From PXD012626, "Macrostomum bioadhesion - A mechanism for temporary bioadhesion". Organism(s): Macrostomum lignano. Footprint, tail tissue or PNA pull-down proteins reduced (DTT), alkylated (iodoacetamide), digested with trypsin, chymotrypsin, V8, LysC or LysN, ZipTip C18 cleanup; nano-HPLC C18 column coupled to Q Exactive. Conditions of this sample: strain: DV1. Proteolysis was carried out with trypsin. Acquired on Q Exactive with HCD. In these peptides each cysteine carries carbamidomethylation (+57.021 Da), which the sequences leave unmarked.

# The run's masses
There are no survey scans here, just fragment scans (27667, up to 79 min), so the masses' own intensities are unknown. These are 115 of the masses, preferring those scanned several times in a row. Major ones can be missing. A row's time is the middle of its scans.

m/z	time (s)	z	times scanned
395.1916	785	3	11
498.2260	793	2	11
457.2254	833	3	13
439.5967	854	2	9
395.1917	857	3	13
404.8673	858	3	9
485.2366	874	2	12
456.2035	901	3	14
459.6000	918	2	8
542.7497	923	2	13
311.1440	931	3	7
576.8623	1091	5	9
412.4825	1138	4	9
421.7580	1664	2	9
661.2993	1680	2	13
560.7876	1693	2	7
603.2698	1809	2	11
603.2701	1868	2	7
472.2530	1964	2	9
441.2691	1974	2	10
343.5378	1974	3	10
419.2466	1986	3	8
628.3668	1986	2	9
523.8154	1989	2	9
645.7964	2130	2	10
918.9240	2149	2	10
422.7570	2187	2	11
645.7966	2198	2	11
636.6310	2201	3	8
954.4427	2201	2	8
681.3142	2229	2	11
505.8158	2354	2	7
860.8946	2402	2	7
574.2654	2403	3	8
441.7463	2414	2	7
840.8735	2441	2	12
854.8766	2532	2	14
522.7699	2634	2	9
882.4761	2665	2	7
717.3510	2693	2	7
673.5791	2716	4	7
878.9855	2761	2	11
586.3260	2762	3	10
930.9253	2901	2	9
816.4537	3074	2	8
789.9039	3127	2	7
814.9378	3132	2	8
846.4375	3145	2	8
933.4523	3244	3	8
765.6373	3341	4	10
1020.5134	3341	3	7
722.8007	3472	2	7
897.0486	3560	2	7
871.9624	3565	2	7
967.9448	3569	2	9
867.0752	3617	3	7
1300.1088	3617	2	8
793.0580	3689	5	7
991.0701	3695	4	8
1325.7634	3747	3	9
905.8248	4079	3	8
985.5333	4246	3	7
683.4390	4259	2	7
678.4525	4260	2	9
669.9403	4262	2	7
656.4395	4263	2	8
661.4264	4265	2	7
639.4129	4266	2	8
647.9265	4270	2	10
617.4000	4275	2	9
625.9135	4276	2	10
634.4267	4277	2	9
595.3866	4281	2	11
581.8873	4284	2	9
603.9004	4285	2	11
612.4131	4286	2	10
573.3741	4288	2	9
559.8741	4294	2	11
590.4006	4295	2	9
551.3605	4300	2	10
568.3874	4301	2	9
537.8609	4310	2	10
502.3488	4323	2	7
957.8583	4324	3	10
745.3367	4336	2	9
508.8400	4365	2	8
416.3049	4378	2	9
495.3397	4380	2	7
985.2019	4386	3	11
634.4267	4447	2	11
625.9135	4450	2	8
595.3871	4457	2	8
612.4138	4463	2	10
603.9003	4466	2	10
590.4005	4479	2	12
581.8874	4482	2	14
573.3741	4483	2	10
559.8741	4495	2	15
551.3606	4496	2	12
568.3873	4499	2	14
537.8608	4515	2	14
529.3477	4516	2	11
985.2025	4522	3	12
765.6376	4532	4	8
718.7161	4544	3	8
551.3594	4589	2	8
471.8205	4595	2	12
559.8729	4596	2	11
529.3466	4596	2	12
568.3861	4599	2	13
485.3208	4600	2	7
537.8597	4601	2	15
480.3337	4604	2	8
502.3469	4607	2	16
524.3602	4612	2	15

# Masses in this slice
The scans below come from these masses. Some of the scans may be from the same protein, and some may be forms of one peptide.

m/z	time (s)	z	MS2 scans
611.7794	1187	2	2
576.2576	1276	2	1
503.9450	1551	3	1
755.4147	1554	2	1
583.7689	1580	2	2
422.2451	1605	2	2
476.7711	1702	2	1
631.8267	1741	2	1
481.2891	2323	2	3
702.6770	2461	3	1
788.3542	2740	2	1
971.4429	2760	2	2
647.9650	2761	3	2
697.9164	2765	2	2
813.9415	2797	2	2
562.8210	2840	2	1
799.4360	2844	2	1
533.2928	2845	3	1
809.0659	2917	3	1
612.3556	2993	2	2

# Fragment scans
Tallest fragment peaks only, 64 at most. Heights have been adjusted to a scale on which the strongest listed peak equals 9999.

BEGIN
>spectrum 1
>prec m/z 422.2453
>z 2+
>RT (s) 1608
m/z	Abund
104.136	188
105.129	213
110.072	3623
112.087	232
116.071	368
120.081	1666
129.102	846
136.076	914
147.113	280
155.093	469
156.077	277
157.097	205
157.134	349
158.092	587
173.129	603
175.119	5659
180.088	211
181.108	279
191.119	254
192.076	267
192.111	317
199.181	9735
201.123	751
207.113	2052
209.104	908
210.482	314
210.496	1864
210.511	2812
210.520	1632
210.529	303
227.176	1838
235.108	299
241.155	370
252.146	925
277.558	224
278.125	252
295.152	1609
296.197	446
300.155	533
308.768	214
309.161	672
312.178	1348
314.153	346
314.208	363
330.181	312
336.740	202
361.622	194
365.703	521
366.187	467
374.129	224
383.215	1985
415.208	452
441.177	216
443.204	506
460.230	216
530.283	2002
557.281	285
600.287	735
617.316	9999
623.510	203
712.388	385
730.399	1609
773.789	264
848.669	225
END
Call: LLSFAHR
Match probability: 99%
Identified fragments: immonium H (110.072), immonium R-NH3 (112.087), immonium F (120.081), y1-NH3 (158.092), internal LS-CO (173.129), y1 (175.119), internal AH-CO (181.108), a2 (199.181), internal LS (201.123), internal SF-CO (207.113), internal AH (209.104), b2 (227.176), internal SF (235.108), y2-NH3 (295.152), b3-H2O (296.197), y5-H2O 2+ (300.155), y5 2+ (309.161), y2 (312.178), b3 (314.208), y6 2+ (365.703), y3-NH3 (366.187), y3 (383.215), internal SFAH (443.204), y4 (530.283), y5-NH3 (600.287), y5 (617.316), y6-H2O (712.388), y6 (730.399)

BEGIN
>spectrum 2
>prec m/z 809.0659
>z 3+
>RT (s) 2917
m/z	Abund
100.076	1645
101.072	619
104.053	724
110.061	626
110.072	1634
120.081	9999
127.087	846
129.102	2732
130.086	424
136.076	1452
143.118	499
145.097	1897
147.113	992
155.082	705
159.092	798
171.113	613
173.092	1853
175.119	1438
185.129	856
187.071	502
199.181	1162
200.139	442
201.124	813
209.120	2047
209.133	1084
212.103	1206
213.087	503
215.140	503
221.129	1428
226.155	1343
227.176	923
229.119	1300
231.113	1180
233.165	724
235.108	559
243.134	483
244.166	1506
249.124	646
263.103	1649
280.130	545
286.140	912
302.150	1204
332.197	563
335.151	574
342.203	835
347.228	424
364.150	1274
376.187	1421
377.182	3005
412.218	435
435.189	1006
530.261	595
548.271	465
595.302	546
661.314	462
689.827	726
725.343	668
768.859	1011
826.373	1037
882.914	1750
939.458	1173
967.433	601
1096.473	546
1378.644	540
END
Call: ATFDLIIDSAGPKENEEFLCR
Match probability: 90%
Identified fragments: immonium F (120.081), a2 (145.097), b2-H2O (155.082), b2 (173.092), y1 (175.119), b3-H2O (302.150), y2 (335.151), internal DLI (342.203), internal TFD (364.150), internal FDL (376.187), internal GPKE (412.218), b4 (435.189), b5-H2O (530.261), b5 (548.271), y4 (595.302), y10 2+ (661.314), y11 2+ (689.827), y12 2+ (725.343), y13 2+ (768.859), y14 2+ (826.373), y15 2+ (882.914), y16 2+ (939.458), y7 (967.433), y8 (1096.473), y11 (1378.644)

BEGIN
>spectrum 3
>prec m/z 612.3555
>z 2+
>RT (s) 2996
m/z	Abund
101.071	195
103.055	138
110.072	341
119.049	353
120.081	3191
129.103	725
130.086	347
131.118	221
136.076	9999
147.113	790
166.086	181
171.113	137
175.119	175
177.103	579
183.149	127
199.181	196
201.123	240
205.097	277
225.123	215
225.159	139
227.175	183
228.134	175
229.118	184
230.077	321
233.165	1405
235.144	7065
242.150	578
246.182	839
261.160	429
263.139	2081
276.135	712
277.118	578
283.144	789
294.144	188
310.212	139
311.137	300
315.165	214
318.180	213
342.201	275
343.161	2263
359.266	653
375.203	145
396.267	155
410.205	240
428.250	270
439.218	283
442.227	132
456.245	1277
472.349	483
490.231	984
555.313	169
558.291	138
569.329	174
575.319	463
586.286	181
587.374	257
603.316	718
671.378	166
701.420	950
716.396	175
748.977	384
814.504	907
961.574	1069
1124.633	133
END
Call: VYFINDLIVK
Match probability: 99%
Identified fragments: immonium F (120.081), y1-H2O (129.103), y1-NH3 (130.086), immonium Y (136.076), y1 (147.113), internal LI-CO (199.181), internal DL-CO (201.123), internal LI (227.175), internal IN (228.134), internal DL (229.118), internal ND (230.077), internal FI-CO (233.165), a2 (235.144), y2 (246.182), internal FI (261.160), b2 (263.139), internal YF-CO (283.144), internal YF (311.137), internal DLI (342.201), internal IND (343.161), y3 (359.266), internal FIN (375.203), b3 (410.205), internal INDL (456.245), y4 (472.349), internal FIND (490.231), y5 (587.374), y6 (701.420), y7 (814.504), y8 (961.574), y9 (1124.633)

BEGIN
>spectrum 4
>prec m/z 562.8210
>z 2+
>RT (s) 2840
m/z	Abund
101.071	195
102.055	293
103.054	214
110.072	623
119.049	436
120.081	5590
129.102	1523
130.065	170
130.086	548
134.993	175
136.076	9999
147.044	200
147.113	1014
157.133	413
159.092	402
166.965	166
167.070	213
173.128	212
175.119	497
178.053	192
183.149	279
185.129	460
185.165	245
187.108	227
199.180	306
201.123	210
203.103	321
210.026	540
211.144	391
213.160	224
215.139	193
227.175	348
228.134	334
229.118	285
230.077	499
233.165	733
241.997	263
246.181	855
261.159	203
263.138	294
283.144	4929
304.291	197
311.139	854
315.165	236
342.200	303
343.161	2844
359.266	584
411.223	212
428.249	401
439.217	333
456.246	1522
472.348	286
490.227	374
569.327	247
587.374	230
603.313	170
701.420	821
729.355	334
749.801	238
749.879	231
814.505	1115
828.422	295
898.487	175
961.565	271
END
Against scan 3, this peptide measures about 99.07 Da lighter. Recurring here: that scan's y1, y2, y3, y4, y5, y6, y7 and y8. Shifted by that mass: that scan's b3 to 311.139 (b2 here).
Call: YFINDLIVK
Match probability: 99%
Identified fragments: immonium F (120.081), y1-H2O (129.102), y1-NH3 (130.086), immonium Y (136.076), y1 (147.113), internal IV-CO (185.165), internal LI-CO (199.180), internal DL-CO (201.123), internal IV (213.160), internal LI (227.175), internal IN (228.134), internal DL (229.118), internal ND (230.077), internal FI-CO (233.165), y2 (246.181), internal FI (261.159), a2 (283.144), b2 (311.139), internal DLI (342.200), internal IND (343.161), y3 (359.266), internal INDL (456.246), y4 (472.348), internal FIND (490.227), y5 (587.374), y6 (701.420), y7 (814.505), y8 (961.565)

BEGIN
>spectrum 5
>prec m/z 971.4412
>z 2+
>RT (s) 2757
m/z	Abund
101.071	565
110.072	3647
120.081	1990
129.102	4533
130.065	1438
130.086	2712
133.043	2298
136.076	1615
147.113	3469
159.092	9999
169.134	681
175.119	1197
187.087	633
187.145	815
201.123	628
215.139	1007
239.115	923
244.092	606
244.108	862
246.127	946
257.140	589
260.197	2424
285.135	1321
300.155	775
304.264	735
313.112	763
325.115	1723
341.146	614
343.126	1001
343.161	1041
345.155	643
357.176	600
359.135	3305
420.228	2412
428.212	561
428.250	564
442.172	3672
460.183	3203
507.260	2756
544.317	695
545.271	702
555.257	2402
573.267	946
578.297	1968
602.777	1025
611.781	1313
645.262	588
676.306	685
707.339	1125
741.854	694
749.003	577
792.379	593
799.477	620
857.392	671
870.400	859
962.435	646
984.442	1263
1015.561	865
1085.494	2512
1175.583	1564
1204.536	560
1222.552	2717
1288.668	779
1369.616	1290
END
Call: DGWTLFHTNYEASCLK
Match probability: 99%
Identified fragments: immonium H (110.072), immonium F (120.081), y1-H2O (129.102), y1-NH3 (130.086), immonium C(cam) (133.043), immonium Y (136.076), y1 (147.113), immonium W (159.092), internal TL-CO (187.145), internal TL (215.139), internal HT (239.115), internal GW (244.108), internal FH-CO (257.140), y2 (260.197), internal FH (285.135), internal GWT (345.155), b3 (359.135), y3 (420.228), b4-H2O (442.172), b4 (460.183), y4 (507.260), a5 (545.271), b5-H2O (555.257), b5 (573.267), y5 (578.297), y10-H2O 2+ (602.777), y10 2+ (611.781), y11-H2O 2+ (676.306), y6 (707.339), y12 2+ (741.854), y13 2+ (792.379), b7 (857.392), y7 (870.400), p-H2O 2+ (962.435), y8 (984.442), y9 (1085.494), y10-H2O (1204.536), y10 (1222.552), y11 (1369.616)

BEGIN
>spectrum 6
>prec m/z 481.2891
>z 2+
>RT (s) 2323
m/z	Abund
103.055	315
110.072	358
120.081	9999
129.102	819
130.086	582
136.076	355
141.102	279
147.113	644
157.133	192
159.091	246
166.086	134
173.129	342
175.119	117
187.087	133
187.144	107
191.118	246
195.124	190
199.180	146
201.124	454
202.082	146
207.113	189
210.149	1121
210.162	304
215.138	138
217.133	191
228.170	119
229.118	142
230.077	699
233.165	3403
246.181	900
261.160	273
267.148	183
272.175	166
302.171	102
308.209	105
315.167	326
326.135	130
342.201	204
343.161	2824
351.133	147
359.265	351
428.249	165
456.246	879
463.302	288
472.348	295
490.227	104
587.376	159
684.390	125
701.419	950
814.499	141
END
Against scan 4, the neutral mass is about 163.06 Da lighter. The peaks in common include that scan's y1, y2, y3, y4, y5, y6 and y7.
Call: FINDLIVK
Match probability: 99%
Identified fragments: immonium F (120.081), y1-H2O (129.102), y1-NH3 (130.086), y1 (147.113), internal DL-CO (201.124), internal ND-CO (202.082), y2-H2O (228.170), internal DL (229.118), internal ND (230.077), a2 (233.165), y2 (246.181), b2 (261.160), internal DLI (342.201), internal IND (343.161), y3 (359.265), internal INDL (456.246), y4 (472.348), b4 (490.227), y5 (587.376), y6-NH3 (684.390), y6 (701.419), y7 (814.499)

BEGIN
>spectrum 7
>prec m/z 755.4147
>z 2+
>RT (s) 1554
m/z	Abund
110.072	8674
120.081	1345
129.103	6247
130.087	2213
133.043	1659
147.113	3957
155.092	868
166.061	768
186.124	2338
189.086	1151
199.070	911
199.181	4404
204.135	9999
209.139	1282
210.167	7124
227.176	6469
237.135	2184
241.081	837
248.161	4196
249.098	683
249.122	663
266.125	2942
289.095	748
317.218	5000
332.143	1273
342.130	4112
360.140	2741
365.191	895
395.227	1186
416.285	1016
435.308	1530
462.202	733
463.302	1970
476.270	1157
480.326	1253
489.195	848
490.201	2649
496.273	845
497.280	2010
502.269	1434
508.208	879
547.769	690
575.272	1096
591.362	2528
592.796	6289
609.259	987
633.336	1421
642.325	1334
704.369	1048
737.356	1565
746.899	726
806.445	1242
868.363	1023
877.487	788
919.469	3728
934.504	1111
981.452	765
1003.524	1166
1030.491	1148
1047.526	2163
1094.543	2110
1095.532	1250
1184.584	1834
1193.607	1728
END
Call: LLVHQSQAGCVIGK
Match probability: 99%
Identified fragments: immonium H (110.072), y1-H2O (129.103), y1-NH3 (130.087), immonium C(cam) (133.043), y1 (147.113), y2-H2O (186.124), a2 (199.181), y2 (204.135), internal VH-CO (209.139), b2 (227.176), internal VH (237.135), internal HQ (266.125), internal AGC (289.095), y3 (317.218), internal VHQ (365.191), y4 (416.285), a4 (435.308), b4 (463.302), b10 2+ (547.769), b5 (591.362), y11 2+ (592.796), y6 (633.336), y12 2+ (642.325), y7 (704.369), p-NH3 2+ (746.899), b7 (806.445), b8 (877.487), y9 (919.469), b9 (934.504), y10-NH3 (1030.491), y10 (1047.526), b10 (1094.543), y11 (1184.584), b11 (1193.607)

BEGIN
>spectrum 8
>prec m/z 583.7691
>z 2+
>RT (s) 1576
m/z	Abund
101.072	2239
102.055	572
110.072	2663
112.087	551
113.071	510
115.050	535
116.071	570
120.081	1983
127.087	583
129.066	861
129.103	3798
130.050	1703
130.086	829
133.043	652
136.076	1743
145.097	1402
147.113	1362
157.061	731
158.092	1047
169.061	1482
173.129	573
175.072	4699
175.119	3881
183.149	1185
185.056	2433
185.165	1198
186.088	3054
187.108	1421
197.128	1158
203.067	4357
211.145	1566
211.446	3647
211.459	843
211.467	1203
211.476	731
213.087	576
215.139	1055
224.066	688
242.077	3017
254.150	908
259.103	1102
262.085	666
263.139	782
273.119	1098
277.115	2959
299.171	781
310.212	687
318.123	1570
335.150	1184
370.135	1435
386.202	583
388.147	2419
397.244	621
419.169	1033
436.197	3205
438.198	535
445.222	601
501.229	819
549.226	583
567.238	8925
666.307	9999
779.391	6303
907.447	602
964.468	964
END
Call: DSGQLVMTCR
Match probability: 99%
Identified fragments: immonium Q (101.072), immonium R-NH3 (112.087), immonium C(cam) (133.043), y1-NH3 (158.092), a2 (175.072), y1 (175.119), b2-H2O (185.056), internal GQ (186.088), b2 (203.067), b3-H2O (242.077), internal TC (262.085), internal SGQ (273.119), internal GQL (299.171), y2-NH3 (318.123), y2 (335.150), b4-H2O (370.135), internal SGQL (386.202), b4 (388.147), y3-NH3 (419.169), y3 (436.197), y7-H2O 2+ (445.222), b5 (501.229), y4-H2O (549.226), y4 (567.238), y5 (666.307), y6 (779.391), y7 (907.447), y8 (964.468)

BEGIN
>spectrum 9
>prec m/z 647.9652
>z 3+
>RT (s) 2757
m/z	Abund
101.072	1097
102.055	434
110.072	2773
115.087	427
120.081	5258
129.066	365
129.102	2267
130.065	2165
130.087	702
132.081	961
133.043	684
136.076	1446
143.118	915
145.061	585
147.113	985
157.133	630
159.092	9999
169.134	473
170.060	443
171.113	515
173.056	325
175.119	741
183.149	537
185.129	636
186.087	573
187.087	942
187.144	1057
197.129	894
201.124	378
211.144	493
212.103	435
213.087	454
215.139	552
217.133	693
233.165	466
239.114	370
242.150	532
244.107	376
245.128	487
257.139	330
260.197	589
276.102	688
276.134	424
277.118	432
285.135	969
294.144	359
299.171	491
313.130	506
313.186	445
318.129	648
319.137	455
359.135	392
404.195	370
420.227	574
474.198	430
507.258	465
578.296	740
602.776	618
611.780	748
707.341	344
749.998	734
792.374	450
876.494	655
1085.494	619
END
Same neutral mass as scan 5, at another charge and at about the same time. The peaks in common include that scan's y2, y3, y4, y5, y6, y9, y10 2+ and y13 2+.
Call: DGWTLFHTNYEASCLK
Match probability: 99%
Identified fragments: immonium E (102.055), immonium H (110.072), immonium F (120.081), y1-H2O (129.102), y1-NH3 (130.087), immonium C(cam) (133.043), immonium Y (136.076), a2 (145.061), y1 (147.113), immonium W (159.092), b2 (173.056), internal TL-CO (187.144), internal TL-H2O (197.129), internal TL (215.139), internal HT (239.114), internal GW (244.107), y4-H2O 2+ (245.128), internal FH-CO (257.139), y2 (260.197), internal FH (285.135), b3 (359.135), y3 (420.227), y4 (507.258), y5 (578.296), y10-H2O 2+ (602.776), y10 2+ (611.780), y6 (707.341), y13 2+ (792.374), y9 (1085.494)

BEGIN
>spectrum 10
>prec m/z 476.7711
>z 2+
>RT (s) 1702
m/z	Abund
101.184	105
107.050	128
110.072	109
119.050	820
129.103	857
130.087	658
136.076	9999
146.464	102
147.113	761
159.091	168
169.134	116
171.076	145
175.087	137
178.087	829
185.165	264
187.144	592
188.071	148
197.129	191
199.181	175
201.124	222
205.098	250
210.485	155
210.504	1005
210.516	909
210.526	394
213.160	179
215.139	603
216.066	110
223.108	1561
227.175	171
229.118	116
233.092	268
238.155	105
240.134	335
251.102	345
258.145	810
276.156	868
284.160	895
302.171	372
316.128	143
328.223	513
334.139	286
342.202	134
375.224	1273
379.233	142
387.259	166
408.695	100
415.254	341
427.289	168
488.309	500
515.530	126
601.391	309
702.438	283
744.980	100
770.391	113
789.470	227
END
Call: YSTLIVEK
Match probability: 99%
Identified fragments: y1-H2O (129.103), y1-NH3 (130.087), immonium Y (136.076), y1 (147.113), internal IV-CO (185.165), internal TL-CO (187.144), internal TL-H2O (197.129), internal LI-CO (199.181), internal VE-CO (201.124), internal IV (213.160), internal TL (215.139), a2 (223.108), internal LI (227.175), internal VE (229.118), b2-H2O (233.092), b2 (251.102), y2-H2O (258.145), y2 (276.156), internal STL-H2O (284.160), internal STL (302.171), internal TLI (328.223), b3-H2O (334.139), internal IVE (342.202), y3 (375.224), internal STLI (415.254), internal TLIV (427.289), y4 (488.309), y5 (601.391), y6 (702.438), y7 (789.470)

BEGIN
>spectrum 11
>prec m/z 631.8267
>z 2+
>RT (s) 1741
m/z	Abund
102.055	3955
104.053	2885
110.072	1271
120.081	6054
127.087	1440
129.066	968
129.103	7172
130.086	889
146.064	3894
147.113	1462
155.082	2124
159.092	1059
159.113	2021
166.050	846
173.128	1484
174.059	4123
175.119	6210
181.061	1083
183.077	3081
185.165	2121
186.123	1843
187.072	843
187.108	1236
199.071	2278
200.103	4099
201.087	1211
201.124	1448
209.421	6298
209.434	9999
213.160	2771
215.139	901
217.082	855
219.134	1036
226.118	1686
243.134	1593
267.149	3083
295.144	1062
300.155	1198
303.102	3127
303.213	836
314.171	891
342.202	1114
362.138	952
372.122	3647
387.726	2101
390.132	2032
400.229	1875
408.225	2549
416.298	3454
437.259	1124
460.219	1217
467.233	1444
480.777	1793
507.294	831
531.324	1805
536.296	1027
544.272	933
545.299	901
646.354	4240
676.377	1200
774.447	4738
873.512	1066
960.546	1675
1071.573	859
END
Call: (+42.01)-MESVKDDLKR
Match probability: 99%
Identified fragments: immonium E (102.055), immonium M (104.053), a1 (146.064), b1 (174.059), y1 (175.119), b2 (303.102), y2 (303.213), a3 (362.138), b3-H2O (372.122), y6 2+ (387.726), b3 (390.132), y3 (416.298), y7 2+ (437.259), y8 2+ (480.777), y4 (531.324), y9-H2O 2+ (536.296), y9 2+ (545.299), y5 (646.354), y6 (774.447), y7 (873.512), y8 (960.546), y9-H2O (1071.573)

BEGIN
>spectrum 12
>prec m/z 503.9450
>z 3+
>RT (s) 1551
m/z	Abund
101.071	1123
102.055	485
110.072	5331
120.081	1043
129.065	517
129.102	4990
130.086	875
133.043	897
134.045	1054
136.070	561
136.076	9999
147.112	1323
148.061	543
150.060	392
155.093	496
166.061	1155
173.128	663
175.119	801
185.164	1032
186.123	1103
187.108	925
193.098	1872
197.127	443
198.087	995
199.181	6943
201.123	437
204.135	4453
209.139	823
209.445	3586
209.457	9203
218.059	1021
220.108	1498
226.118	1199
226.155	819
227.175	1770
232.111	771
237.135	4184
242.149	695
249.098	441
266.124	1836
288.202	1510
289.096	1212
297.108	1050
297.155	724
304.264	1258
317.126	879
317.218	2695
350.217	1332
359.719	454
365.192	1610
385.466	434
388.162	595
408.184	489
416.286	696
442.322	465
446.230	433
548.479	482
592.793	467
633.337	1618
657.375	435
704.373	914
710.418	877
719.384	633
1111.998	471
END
Same neutral mass as scan 7, at another charge and at about the same time. The peaks in common include that scan's b2, y1, y2, y3, y4, y6, y7 and y11 2+.
Call: LLVHQSQAGCVIGK
Match probability: 99%
Identified fragments: immonium Q (101.071), immonium H (110.072), y1-H2O (129.102), y1-NH3 (130.086), immonium C(cam) (133.043), y1 (147.112), y2-H2O (186.123), y2-NH3 (187.108), a2 (199.181), y2 (204.135), b2 (227.175), internal AGC (289.096), internal GCV (317.126), y3 (317.218), internal LVH (350.217), internal VHQ (365.192), internal AGCV (388.162), y4 (416.286), y11 2+ (592.793), y6 (633.337), y7 (704.373)

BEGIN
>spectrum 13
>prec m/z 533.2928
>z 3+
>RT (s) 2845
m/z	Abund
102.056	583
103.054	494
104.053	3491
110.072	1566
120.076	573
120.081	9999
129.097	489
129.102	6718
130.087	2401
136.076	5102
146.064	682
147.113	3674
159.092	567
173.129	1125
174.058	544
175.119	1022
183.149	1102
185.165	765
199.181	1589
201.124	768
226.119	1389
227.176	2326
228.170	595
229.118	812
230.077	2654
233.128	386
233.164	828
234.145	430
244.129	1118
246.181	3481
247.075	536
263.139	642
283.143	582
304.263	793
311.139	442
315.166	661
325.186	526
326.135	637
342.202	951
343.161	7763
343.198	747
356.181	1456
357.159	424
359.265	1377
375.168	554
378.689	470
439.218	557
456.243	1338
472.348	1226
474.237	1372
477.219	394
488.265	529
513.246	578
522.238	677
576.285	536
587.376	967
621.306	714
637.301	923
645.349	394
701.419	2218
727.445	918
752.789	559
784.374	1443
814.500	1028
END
Compared with scan 3, the neutral mass is about 374.16 Da heavier. Shared peaks include that scan's y1, y2, y3, y4, y5, y6 and y7. Moved by the same mass: scan 3's b2 to 637.301 (b5 here), b3 to 784.374 (b6 here).
Call: MDKVYFINDLIVK
Match probability: 99%
Identified fragments: immonium M (104.053), immonium F (120.081), y1-H2O (129.102), y1-NH3 (130.087), immonium Y (136.076), y1 (147.113), internal LI-CO (199.181), internal DL-CO (201.124), internal LI (227.176), y2-H2O (228.170), internal DL (229.118), internal ND (230.077), internal DK (244.129), y2 (246.181), b2 (247.075), internal VY (263.139), internal YF-CO (283.143), internal YF (311.139), internal DLI (342.202), internal IND (343.161), internal DKV (343.198), b3-H2O (357.159), y3 (359.265), b3 (375.168), internal INDL (456.243), y4 (472.348), b4 (474.237), y5 (587.376), b5 (637.301), y6 (701.419), b6 (784.374), y7 (814.500)

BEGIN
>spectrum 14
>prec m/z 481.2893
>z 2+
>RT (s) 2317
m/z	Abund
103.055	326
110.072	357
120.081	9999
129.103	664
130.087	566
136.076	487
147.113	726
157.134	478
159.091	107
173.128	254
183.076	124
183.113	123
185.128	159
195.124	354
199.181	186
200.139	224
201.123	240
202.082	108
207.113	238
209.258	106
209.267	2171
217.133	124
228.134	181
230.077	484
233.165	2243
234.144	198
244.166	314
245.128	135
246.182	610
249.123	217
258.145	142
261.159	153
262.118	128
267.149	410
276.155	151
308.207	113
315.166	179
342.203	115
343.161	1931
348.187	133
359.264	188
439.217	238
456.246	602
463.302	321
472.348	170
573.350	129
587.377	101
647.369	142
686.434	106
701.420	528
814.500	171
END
The same precursor as scan 6 and at about the same time. Shared peaks include scan 6's b2, y1, y2, y3, y4, y5, y6 and y7.
Call: FINDLIVK
Match probability: 98%
Identified fragments: immonium F (120.081), y1-H2O (129.103), y1-NH3 (130.087), y1 (147.113), internal IN-CO (200.139), internal ND-CO (202.082), internal IN (228.134), internal ND (230.077), a2 (233.165), y2 (246.182), b2 (261.159), y6-H2O 2+ (342.203), internal IND (343.161), y3 (359.264), internal INDL (456.246), y4 (472.348), y5 (587.377), y6 (701.420), y7 (814.500)

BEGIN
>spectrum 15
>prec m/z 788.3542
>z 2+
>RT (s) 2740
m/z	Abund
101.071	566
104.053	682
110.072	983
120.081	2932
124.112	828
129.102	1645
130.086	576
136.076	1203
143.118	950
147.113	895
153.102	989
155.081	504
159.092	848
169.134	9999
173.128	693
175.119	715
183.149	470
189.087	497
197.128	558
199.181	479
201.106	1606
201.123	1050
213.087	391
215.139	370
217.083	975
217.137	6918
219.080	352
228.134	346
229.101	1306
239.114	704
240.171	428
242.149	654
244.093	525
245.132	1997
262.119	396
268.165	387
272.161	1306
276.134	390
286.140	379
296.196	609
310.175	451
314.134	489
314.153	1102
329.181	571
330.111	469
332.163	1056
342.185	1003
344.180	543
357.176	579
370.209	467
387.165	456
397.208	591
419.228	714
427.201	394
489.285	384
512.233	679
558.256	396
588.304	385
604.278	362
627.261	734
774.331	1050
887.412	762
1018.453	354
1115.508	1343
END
Call: LMSEPMLFDDSYK
Match probability: 99%
Identified fragments: immonium M (104.053), immonium F (120.081), y1-H2O (129.102), y1-NH3 (130.086), immonium Y (136.076), y1 (147.113), a2 (217.137), b2 (245.132), y2 (310.175), internal SEP (314.134), b3-H2O (314.153), b3 (332.163), internal PML (342.185), y3 (397.208), y4 (512.233), b5 (558.256), internal PMLFD (604.278), y5 (627.261), y6 (774.331), y7 (887.412), y8 (1018.453), y9 (1115.508)

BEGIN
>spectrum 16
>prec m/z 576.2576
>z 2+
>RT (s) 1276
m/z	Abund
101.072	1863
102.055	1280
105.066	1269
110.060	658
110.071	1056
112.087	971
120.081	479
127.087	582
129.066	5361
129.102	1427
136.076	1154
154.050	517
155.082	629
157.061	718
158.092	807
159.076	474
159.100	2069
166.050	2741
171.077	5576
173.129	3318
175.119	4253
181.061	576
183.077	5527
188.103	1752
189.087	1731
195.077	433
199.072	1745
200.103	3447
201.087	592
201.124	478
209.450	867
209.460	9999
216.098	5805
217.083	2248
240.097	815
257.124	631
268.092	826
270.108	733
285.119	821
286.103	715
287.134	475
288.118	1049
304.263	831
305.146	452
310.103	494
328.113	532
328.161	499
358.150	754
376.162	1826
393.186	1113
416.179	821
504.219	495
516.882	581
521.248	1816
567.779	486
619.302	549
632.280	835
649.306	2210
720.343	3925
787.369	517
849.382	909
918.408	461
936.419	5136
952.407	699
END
Call: TNSECGQISR
Match probability: 80%
Could also be: something else, probability 20%
Identified fragments: immonium Q (101.072), immonium E (102.055), immonium R-NH3 (112.087), y1-NH3 (158.092), y1 (175.119), a2 (188.103), b2-NH3 (199.072), b2 (216.098), b3-H2O (285.119), b3-NH3 (286.103), y6 (720.343), y7 (849.382), y8-H2O (918.408), y8 (936.419)

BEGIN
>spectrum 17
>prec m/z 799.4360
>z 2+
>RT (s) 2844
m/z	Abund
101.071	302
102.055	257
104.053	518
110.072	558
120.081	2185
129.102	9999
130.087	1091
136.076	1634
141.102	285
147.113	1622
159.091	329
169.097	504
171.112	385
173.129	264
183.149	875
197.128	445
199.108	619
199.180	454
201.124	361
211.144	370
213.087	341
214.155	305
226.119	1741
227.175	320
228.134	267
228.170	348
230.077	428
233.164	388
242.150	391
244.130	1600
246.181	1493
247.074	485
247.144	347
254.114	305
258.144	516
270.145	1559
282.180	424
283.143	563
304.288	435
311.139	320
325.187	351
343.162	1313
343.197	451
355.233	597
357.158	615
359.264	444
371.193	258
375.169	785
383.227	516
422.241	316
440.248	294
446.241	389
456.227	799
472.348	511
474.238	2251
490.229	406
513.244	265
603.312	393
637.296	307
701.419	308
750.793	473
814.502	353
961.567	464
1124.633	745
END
Same neutral mass as scan 13, in a different charge state and at about the same time. Recurring here: that scan's b4, b5, y1, y2, y3, y4, y6 and y7.
Call: MDKVYFINDLIVK
Match probability: 99%
Identified fragments: immonium M (104.053), immonium F (120.081), y1-H2O (129.102), y1-NH3 (130.087), immonium Y (136.076), y1 (147.113), y2-H2O (228.170), y2 (246.181), b2 (247.074), internal IND (343.162), internal DKV (343.197), b3-H2O (357.158), y3 (359.264), b3 (375.169), a4 (446.241), b4-H2O (456.227), y4 (472.348), b4 (474.238), internal FIND (490.229), b5 (637.296), y6 (701.419), y7 (814.502), y8 (961.567), y9 (1124.633)

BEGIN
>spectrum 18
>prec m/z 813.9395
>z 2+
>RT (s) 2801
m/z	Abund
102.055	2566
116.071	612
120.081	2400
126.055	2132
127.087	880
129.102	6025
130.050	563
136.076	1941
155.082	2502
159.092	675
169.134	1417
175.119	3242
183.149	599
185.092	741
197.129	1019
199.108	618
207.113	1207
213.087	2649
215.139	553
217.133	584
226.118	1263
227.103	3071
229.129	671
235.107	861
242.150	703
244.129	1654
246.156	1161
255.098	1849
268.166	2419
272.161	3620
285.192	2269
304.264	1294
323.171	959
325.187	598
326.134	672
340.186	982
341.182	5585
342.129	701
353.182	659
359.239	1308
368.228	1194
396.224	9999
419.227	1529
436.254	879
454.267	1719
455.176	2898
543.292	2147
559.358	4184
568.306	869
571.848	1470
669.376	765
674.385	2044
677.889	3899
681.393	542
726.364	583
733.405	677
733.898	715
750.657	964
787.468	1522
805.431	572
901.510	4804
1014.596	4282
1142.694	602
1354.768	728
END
Call: (+42.01)-TEPDKLNIDSIIAR
Match probability: 99%
Identified fragments: immonium E (102.055), a1 (116.071), y1 (175.119), y2-NH3 (229.129), y2 (246.156), b2-H2O (255.098), internal PDK (341.182), internal EPD (342.129), y3 (359.239), internal PDKL (454.267), y5 (559.358), internal PDKLN (568.306), y10 2+ (571.848), y12-NH3 2+ (669.376), y6 (674.385), y12 2+ (677.889), internal PDKLNI (681.393), b6 (726.364), y13-H2O 2+ (733.405), y13-NH3 2+ (733.898), y7 (787.468), p-NH3 2+ (805.431), y8 (901.510), y9 (1014.596), y10 (1142.694), y12 (1354.768)

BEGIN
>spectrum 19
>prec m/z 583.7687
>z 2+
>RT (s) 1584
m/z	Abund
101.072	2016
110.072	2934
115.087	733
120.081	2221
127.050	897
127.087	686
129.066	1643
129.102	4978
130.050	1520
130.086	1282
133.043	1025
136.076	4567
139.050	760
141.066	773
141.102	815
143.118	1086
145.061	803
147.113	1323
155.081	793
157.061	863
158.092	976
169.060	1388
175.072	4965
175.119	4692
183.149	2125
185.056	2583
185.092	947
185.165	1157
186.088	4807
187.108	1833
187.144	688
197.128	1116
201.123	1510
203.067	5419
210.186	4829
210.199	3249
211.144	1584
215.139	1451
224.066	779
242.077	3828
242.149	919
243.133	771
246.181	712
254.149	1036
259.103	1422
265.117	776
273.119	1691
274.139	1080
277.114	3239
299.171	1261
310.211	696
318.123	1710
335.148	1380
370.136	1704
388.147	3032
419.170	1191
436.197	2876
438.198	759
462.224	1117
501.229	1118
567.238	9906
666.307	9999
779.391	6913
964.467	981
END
The same precursor as scan 8 and at about the same time. The peaks in common include scan 8's b5, y1, y2, y3, y4, y5, y6 and y8.
Call: DSGQLVMTCR
Match probability: 99%
Identified fragments: immonium Q (101.072), internal SG-H2O (127.050), immonium C(cam) (133.043), internal SG (145.061), y1-NH3 (158.092), a2 (175.072), y1 (175.119), b2-H2O (185.056), internal GQ (186.088), b2 (203.067), b3-H2O (242.077), internal QL (242.149), internal SGQ (273.119), internal GQL (299.171), y2-NH3 (318.123), y2 (335.148), b4-H2O (370.136), b4 (388.147), y3-NH3 (419.170), y3 (436.197), b5 (501.229), y4 (567.238), y5 (666.307), y6 (779.391), y8 (964.467)

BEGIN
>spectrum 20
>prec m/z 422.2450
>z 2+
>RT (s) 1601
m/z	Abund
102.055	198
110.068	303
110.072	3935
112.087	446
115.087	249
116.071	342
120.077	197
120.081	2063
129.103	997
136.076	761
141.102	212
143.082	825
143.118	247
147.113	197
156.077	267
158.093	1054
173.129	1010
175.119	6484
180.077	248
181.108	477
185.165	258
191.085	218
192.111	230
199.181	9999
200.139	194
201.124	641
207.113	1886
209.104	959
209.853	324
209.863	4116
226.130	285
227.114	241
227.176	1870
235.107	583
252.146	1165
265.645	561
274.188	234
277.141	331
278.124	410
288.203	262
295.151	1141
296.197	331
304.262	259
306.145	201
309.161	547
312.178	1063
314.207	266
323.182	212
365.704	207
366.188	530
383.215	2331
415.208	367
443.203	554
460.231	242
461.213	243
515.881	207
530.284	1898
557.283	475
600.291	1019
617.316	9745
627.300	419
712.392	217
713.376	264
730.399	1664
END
Same precursor as scan 1 and at about the same time. The peaks in common include that scan's y1, y2, y3, y4, y5, y5 2+, y6 and y6 2+.
Call: LLSFAHR
Match probability: 99%
Identified fragments: immonium H (110.072), immonium R-NH3 (112.087), immonium F (120.081), y1-NH3 (158.093), internal LS-CO (173.129), y1 (175.119), internal AH-CO (181.108), a2 (199.181), internal LS (201.124), internal SF-CO (207.113), internal AH (209.104), b2 (227.176), internal SF (235.107), y4 2+ (265.645), y2-NH3 (295.151), b3-H2O (296.197), internal SFA (306.145), y5 2+ (309.161), y2 (312.178), b3 (314.207), y6 2+ (365.704), y3-NH3 (366.188), y3 (383.215), internal SFAH (443.203), y4 (530.284), y5-NH3 (600.291), y5 (617.316), y6-H2O (712.392), y6-NH3 (713.376), y6 (730.399)

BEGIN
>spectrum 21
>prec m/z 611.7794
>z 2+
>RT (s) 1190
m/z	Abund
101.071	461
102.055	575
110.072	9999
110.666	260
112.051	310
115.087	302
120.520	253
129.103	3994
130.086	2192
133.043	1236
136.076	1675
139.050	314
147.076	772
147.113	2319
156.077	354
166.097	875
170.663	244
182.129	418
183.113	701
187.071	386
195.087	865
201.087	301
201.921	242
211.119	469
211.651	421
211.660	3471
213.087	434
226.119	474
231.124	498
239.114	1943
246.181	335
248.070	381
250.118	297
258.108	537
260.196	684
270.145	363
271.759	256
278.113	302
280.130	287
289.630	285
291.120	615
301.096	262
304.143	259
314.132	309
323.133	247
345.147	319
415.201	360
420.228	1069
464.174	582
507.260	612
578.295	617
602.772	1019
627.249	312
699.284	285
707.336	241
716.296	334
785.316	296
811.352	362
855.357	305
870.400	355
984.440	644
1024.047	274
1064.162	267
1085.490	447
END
Against scan 5, the neutral mass is about 719.32 Da lighter. Shared peaks include that scan's y2, y3, y4, y5, y6, y7, y8 and y9.
Call: HTNYEASCLK
Match probability: 99%
Identified fragments: immonium E (102.055), immonium H (110.072), y1-H2O (129.103), y1-NH3 (130.086), immonium C(cam) (133.043), immonium Y (136.076), y1 (147.113), internal EA (201.087), a2 (211.119), b2 (239.114), internal SC (248.070), internal NY-CO (250.118), y2 (260.196), internal NY (278.113), b5-H2O 2+ (314.132), b5 2+ (323.133), y3 (420.228), y4 (507.260), y5 (578.295), p-H2O 2+ (602.772), b5-H2O (627.249), y6 (707.336), b6 (716.296), b7-H2O (785.316), y7 (870.400), y8 (984.440), y9 (1085.490)

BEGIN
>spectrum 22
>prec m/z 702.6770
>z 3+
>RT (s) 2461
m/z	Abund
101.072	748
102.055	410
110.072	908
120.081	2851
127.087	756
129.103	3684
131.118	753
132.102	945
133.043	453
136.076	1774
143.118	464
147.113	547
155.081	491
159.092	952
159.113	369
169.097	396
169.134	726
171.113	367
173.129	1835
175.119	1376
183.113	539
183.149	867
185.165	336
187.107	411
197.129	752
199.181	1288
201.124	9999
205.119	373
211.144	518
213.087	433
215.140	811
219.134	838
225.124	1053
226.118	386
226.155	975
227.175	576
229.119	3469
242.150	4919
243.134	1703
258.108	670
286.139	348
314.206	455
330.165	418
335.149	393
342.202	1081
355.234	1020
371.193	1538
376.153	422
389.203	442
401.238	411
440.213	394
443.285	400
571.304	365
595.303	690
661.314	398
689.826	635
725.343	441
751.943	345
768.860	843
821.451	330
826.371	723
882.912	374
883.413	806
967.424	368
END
Against scan 2, this peptide measures about 319.17 Da lighter. Shared peaks include that scan's y4, y7, y10 2+, y11 2+, y12 2+, y13 2+, y14 2+ and y15 2+.
Call: DLIIDSAGPKENEEFLCR
Match probability: 99%
Identified fragments: immonium E (102.055), immonium F (120.081), immonium C(cam) (133.043), y1 (175.119), a2 (201.124), internal AGP (226.118), b2 (229.119), a3 (314.206), y2 (335.149), b3 (342.202), y4 (595.303), y10 2+ (661.314), y11 2+ (689.826), y12 2+ (725.343), y13 2+ (768.860), y14 2+ (826.371), y15 2+ (882.912), y7 (967.424)

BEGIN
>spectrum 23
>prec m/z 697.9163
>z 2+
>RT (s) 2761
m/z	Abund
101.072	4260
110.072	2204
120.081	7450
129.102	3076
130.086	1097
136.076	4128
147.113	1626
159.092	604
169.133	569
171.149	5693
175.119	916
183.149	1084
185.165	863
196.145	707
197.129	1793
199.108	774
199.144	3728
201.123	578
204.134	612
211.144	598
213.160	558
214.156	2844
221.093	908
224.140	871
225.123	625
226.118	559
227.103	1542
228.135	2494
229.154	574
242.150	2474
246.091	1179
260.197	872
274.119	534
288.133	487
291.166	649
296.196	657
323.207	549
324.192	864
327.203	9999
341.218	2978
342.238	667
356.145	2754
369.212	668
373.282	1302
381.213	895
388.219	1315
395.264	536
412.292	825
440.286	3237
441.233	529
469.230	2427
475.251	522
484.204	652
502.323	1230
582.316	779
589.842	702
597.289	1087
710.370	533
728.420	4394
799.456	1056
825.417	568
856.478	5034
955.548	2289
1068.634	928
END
Call: VVQLVGAPEELLK
Match probability: 99%
Identified fragments: immonium Q (101.072), y1-H2O (129.102), y1-NH3 (130.086), y1 (147.113), a2 (171.149), b2 (199.144), internal GAP (226.118), internal VGA (228.135), y2 (260.197), b3 (327.203), internal VQL (341.218), internal PEE (356.145), y3 (373.282), a4 (412.292), b4 (440.286), internal PEEL (469.230), y4 (502.323), internal PEELL (582.316), y11-H2O 2+ (589.842), y6 (728.420), y7 (799.456), y8 (856.478), y9 (955.548), y10 (1068.634)

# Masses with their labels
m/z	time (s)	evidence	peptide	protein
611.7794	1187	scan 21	HTNYEASCLK	Ig-like domain-containing protein (A0A1I8I158)
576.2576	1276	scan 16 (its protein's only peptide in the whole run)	TNSECGQISR (uncertain)	ANK_REP_REGION domain-containing protein (A0A1I8F323), if the peptide is right (rests on one peptide)
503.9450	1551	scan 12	LLVHQSQAGCVIGK	K Homology domain-containing protein (A0A267GC81)
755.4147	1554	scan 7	LLVHQSQAGCVIGK	K Homology domain-containing protein (A0A267GC81)
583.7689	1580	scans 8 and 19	DSGQLVMTCR	Ig-like domain-containing protein (A0A1I8I158)
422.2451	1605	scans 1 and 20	LLSFAHR	Ig-like domain-containing protein (A0A1I8I158)
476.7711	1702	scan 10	YSTLIVEK	a variant or close relative of Ig-like domain-containing protein (A0A1I8I158)
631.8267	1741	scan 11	(+42.01)-MESVKDDLKR	K Homology domain-containing protein (A0A267GC81)
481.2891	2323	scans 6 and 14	FINDLIVK	Ig-like domain-containing protein (A0A1I8I158)
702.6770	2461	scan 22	DLIIDSAGPKENEEFLCR	a variant or close relative of Ig-like domain-containing protein (A0A1I8I158)
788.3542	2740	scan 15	LMSEPMLFDDSYK	Ig-like domain-containing protein (A0A1I8I158)
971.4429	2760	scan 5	DGWTLFHTNYEASCLK	Ig-like domain-containing protein (A0A1I8I158)
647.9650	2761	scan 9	DGWTLFHTNYEASCLK	Ig-like domain-containing protein (A0A1I8I158)
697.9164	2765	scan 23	VVQLVGAPEELLK	K Homology domain-containing protein (A0A267GC81)
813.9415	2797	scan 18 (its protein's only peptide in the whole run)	(+42.01)-TEPDKLNIDSIIAR	Serine/threonine-protein phosphatase (A0A267GJD8) (rests on one peptide)
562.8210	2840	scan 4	YFINDLIVK	Ig-like domain-containing protein (A0A1I8I158)
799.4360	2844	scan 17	MDKVYFINDLIVK	Ig-like domain-containing protein (A0A1I8I158)
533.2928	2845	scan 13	MDKVYFINDLIVK	Ig-like domain-containing protein (A0A1I8I158)
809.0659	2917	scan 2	ATFDLIIDSAGPKENEEFLCR	a variant or close relative of Ig-like domain-containing protein (A0A1I8I158)
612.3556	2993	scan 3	VYFINDLIVK	Ig-like domain-containing protein (A0A1I8I158)

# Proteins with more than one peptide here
- Scans 1, 2, 3, 4, 5, 6, 8, 9, 10, 13, 14, 15, 17, 19, 20, 21 and 22: 12 peptides of Ig-like domain-containing protein (A0A1I8I158) or of its close relatives.
- Scans 7, 11, 12 and 23: 3 peptides of K Homology domain-containing protein (BOX15_Mlig033523g1, A0A267GC81). These scans cover residues 1-10, 119-132 and 163-175 of its 372 residues.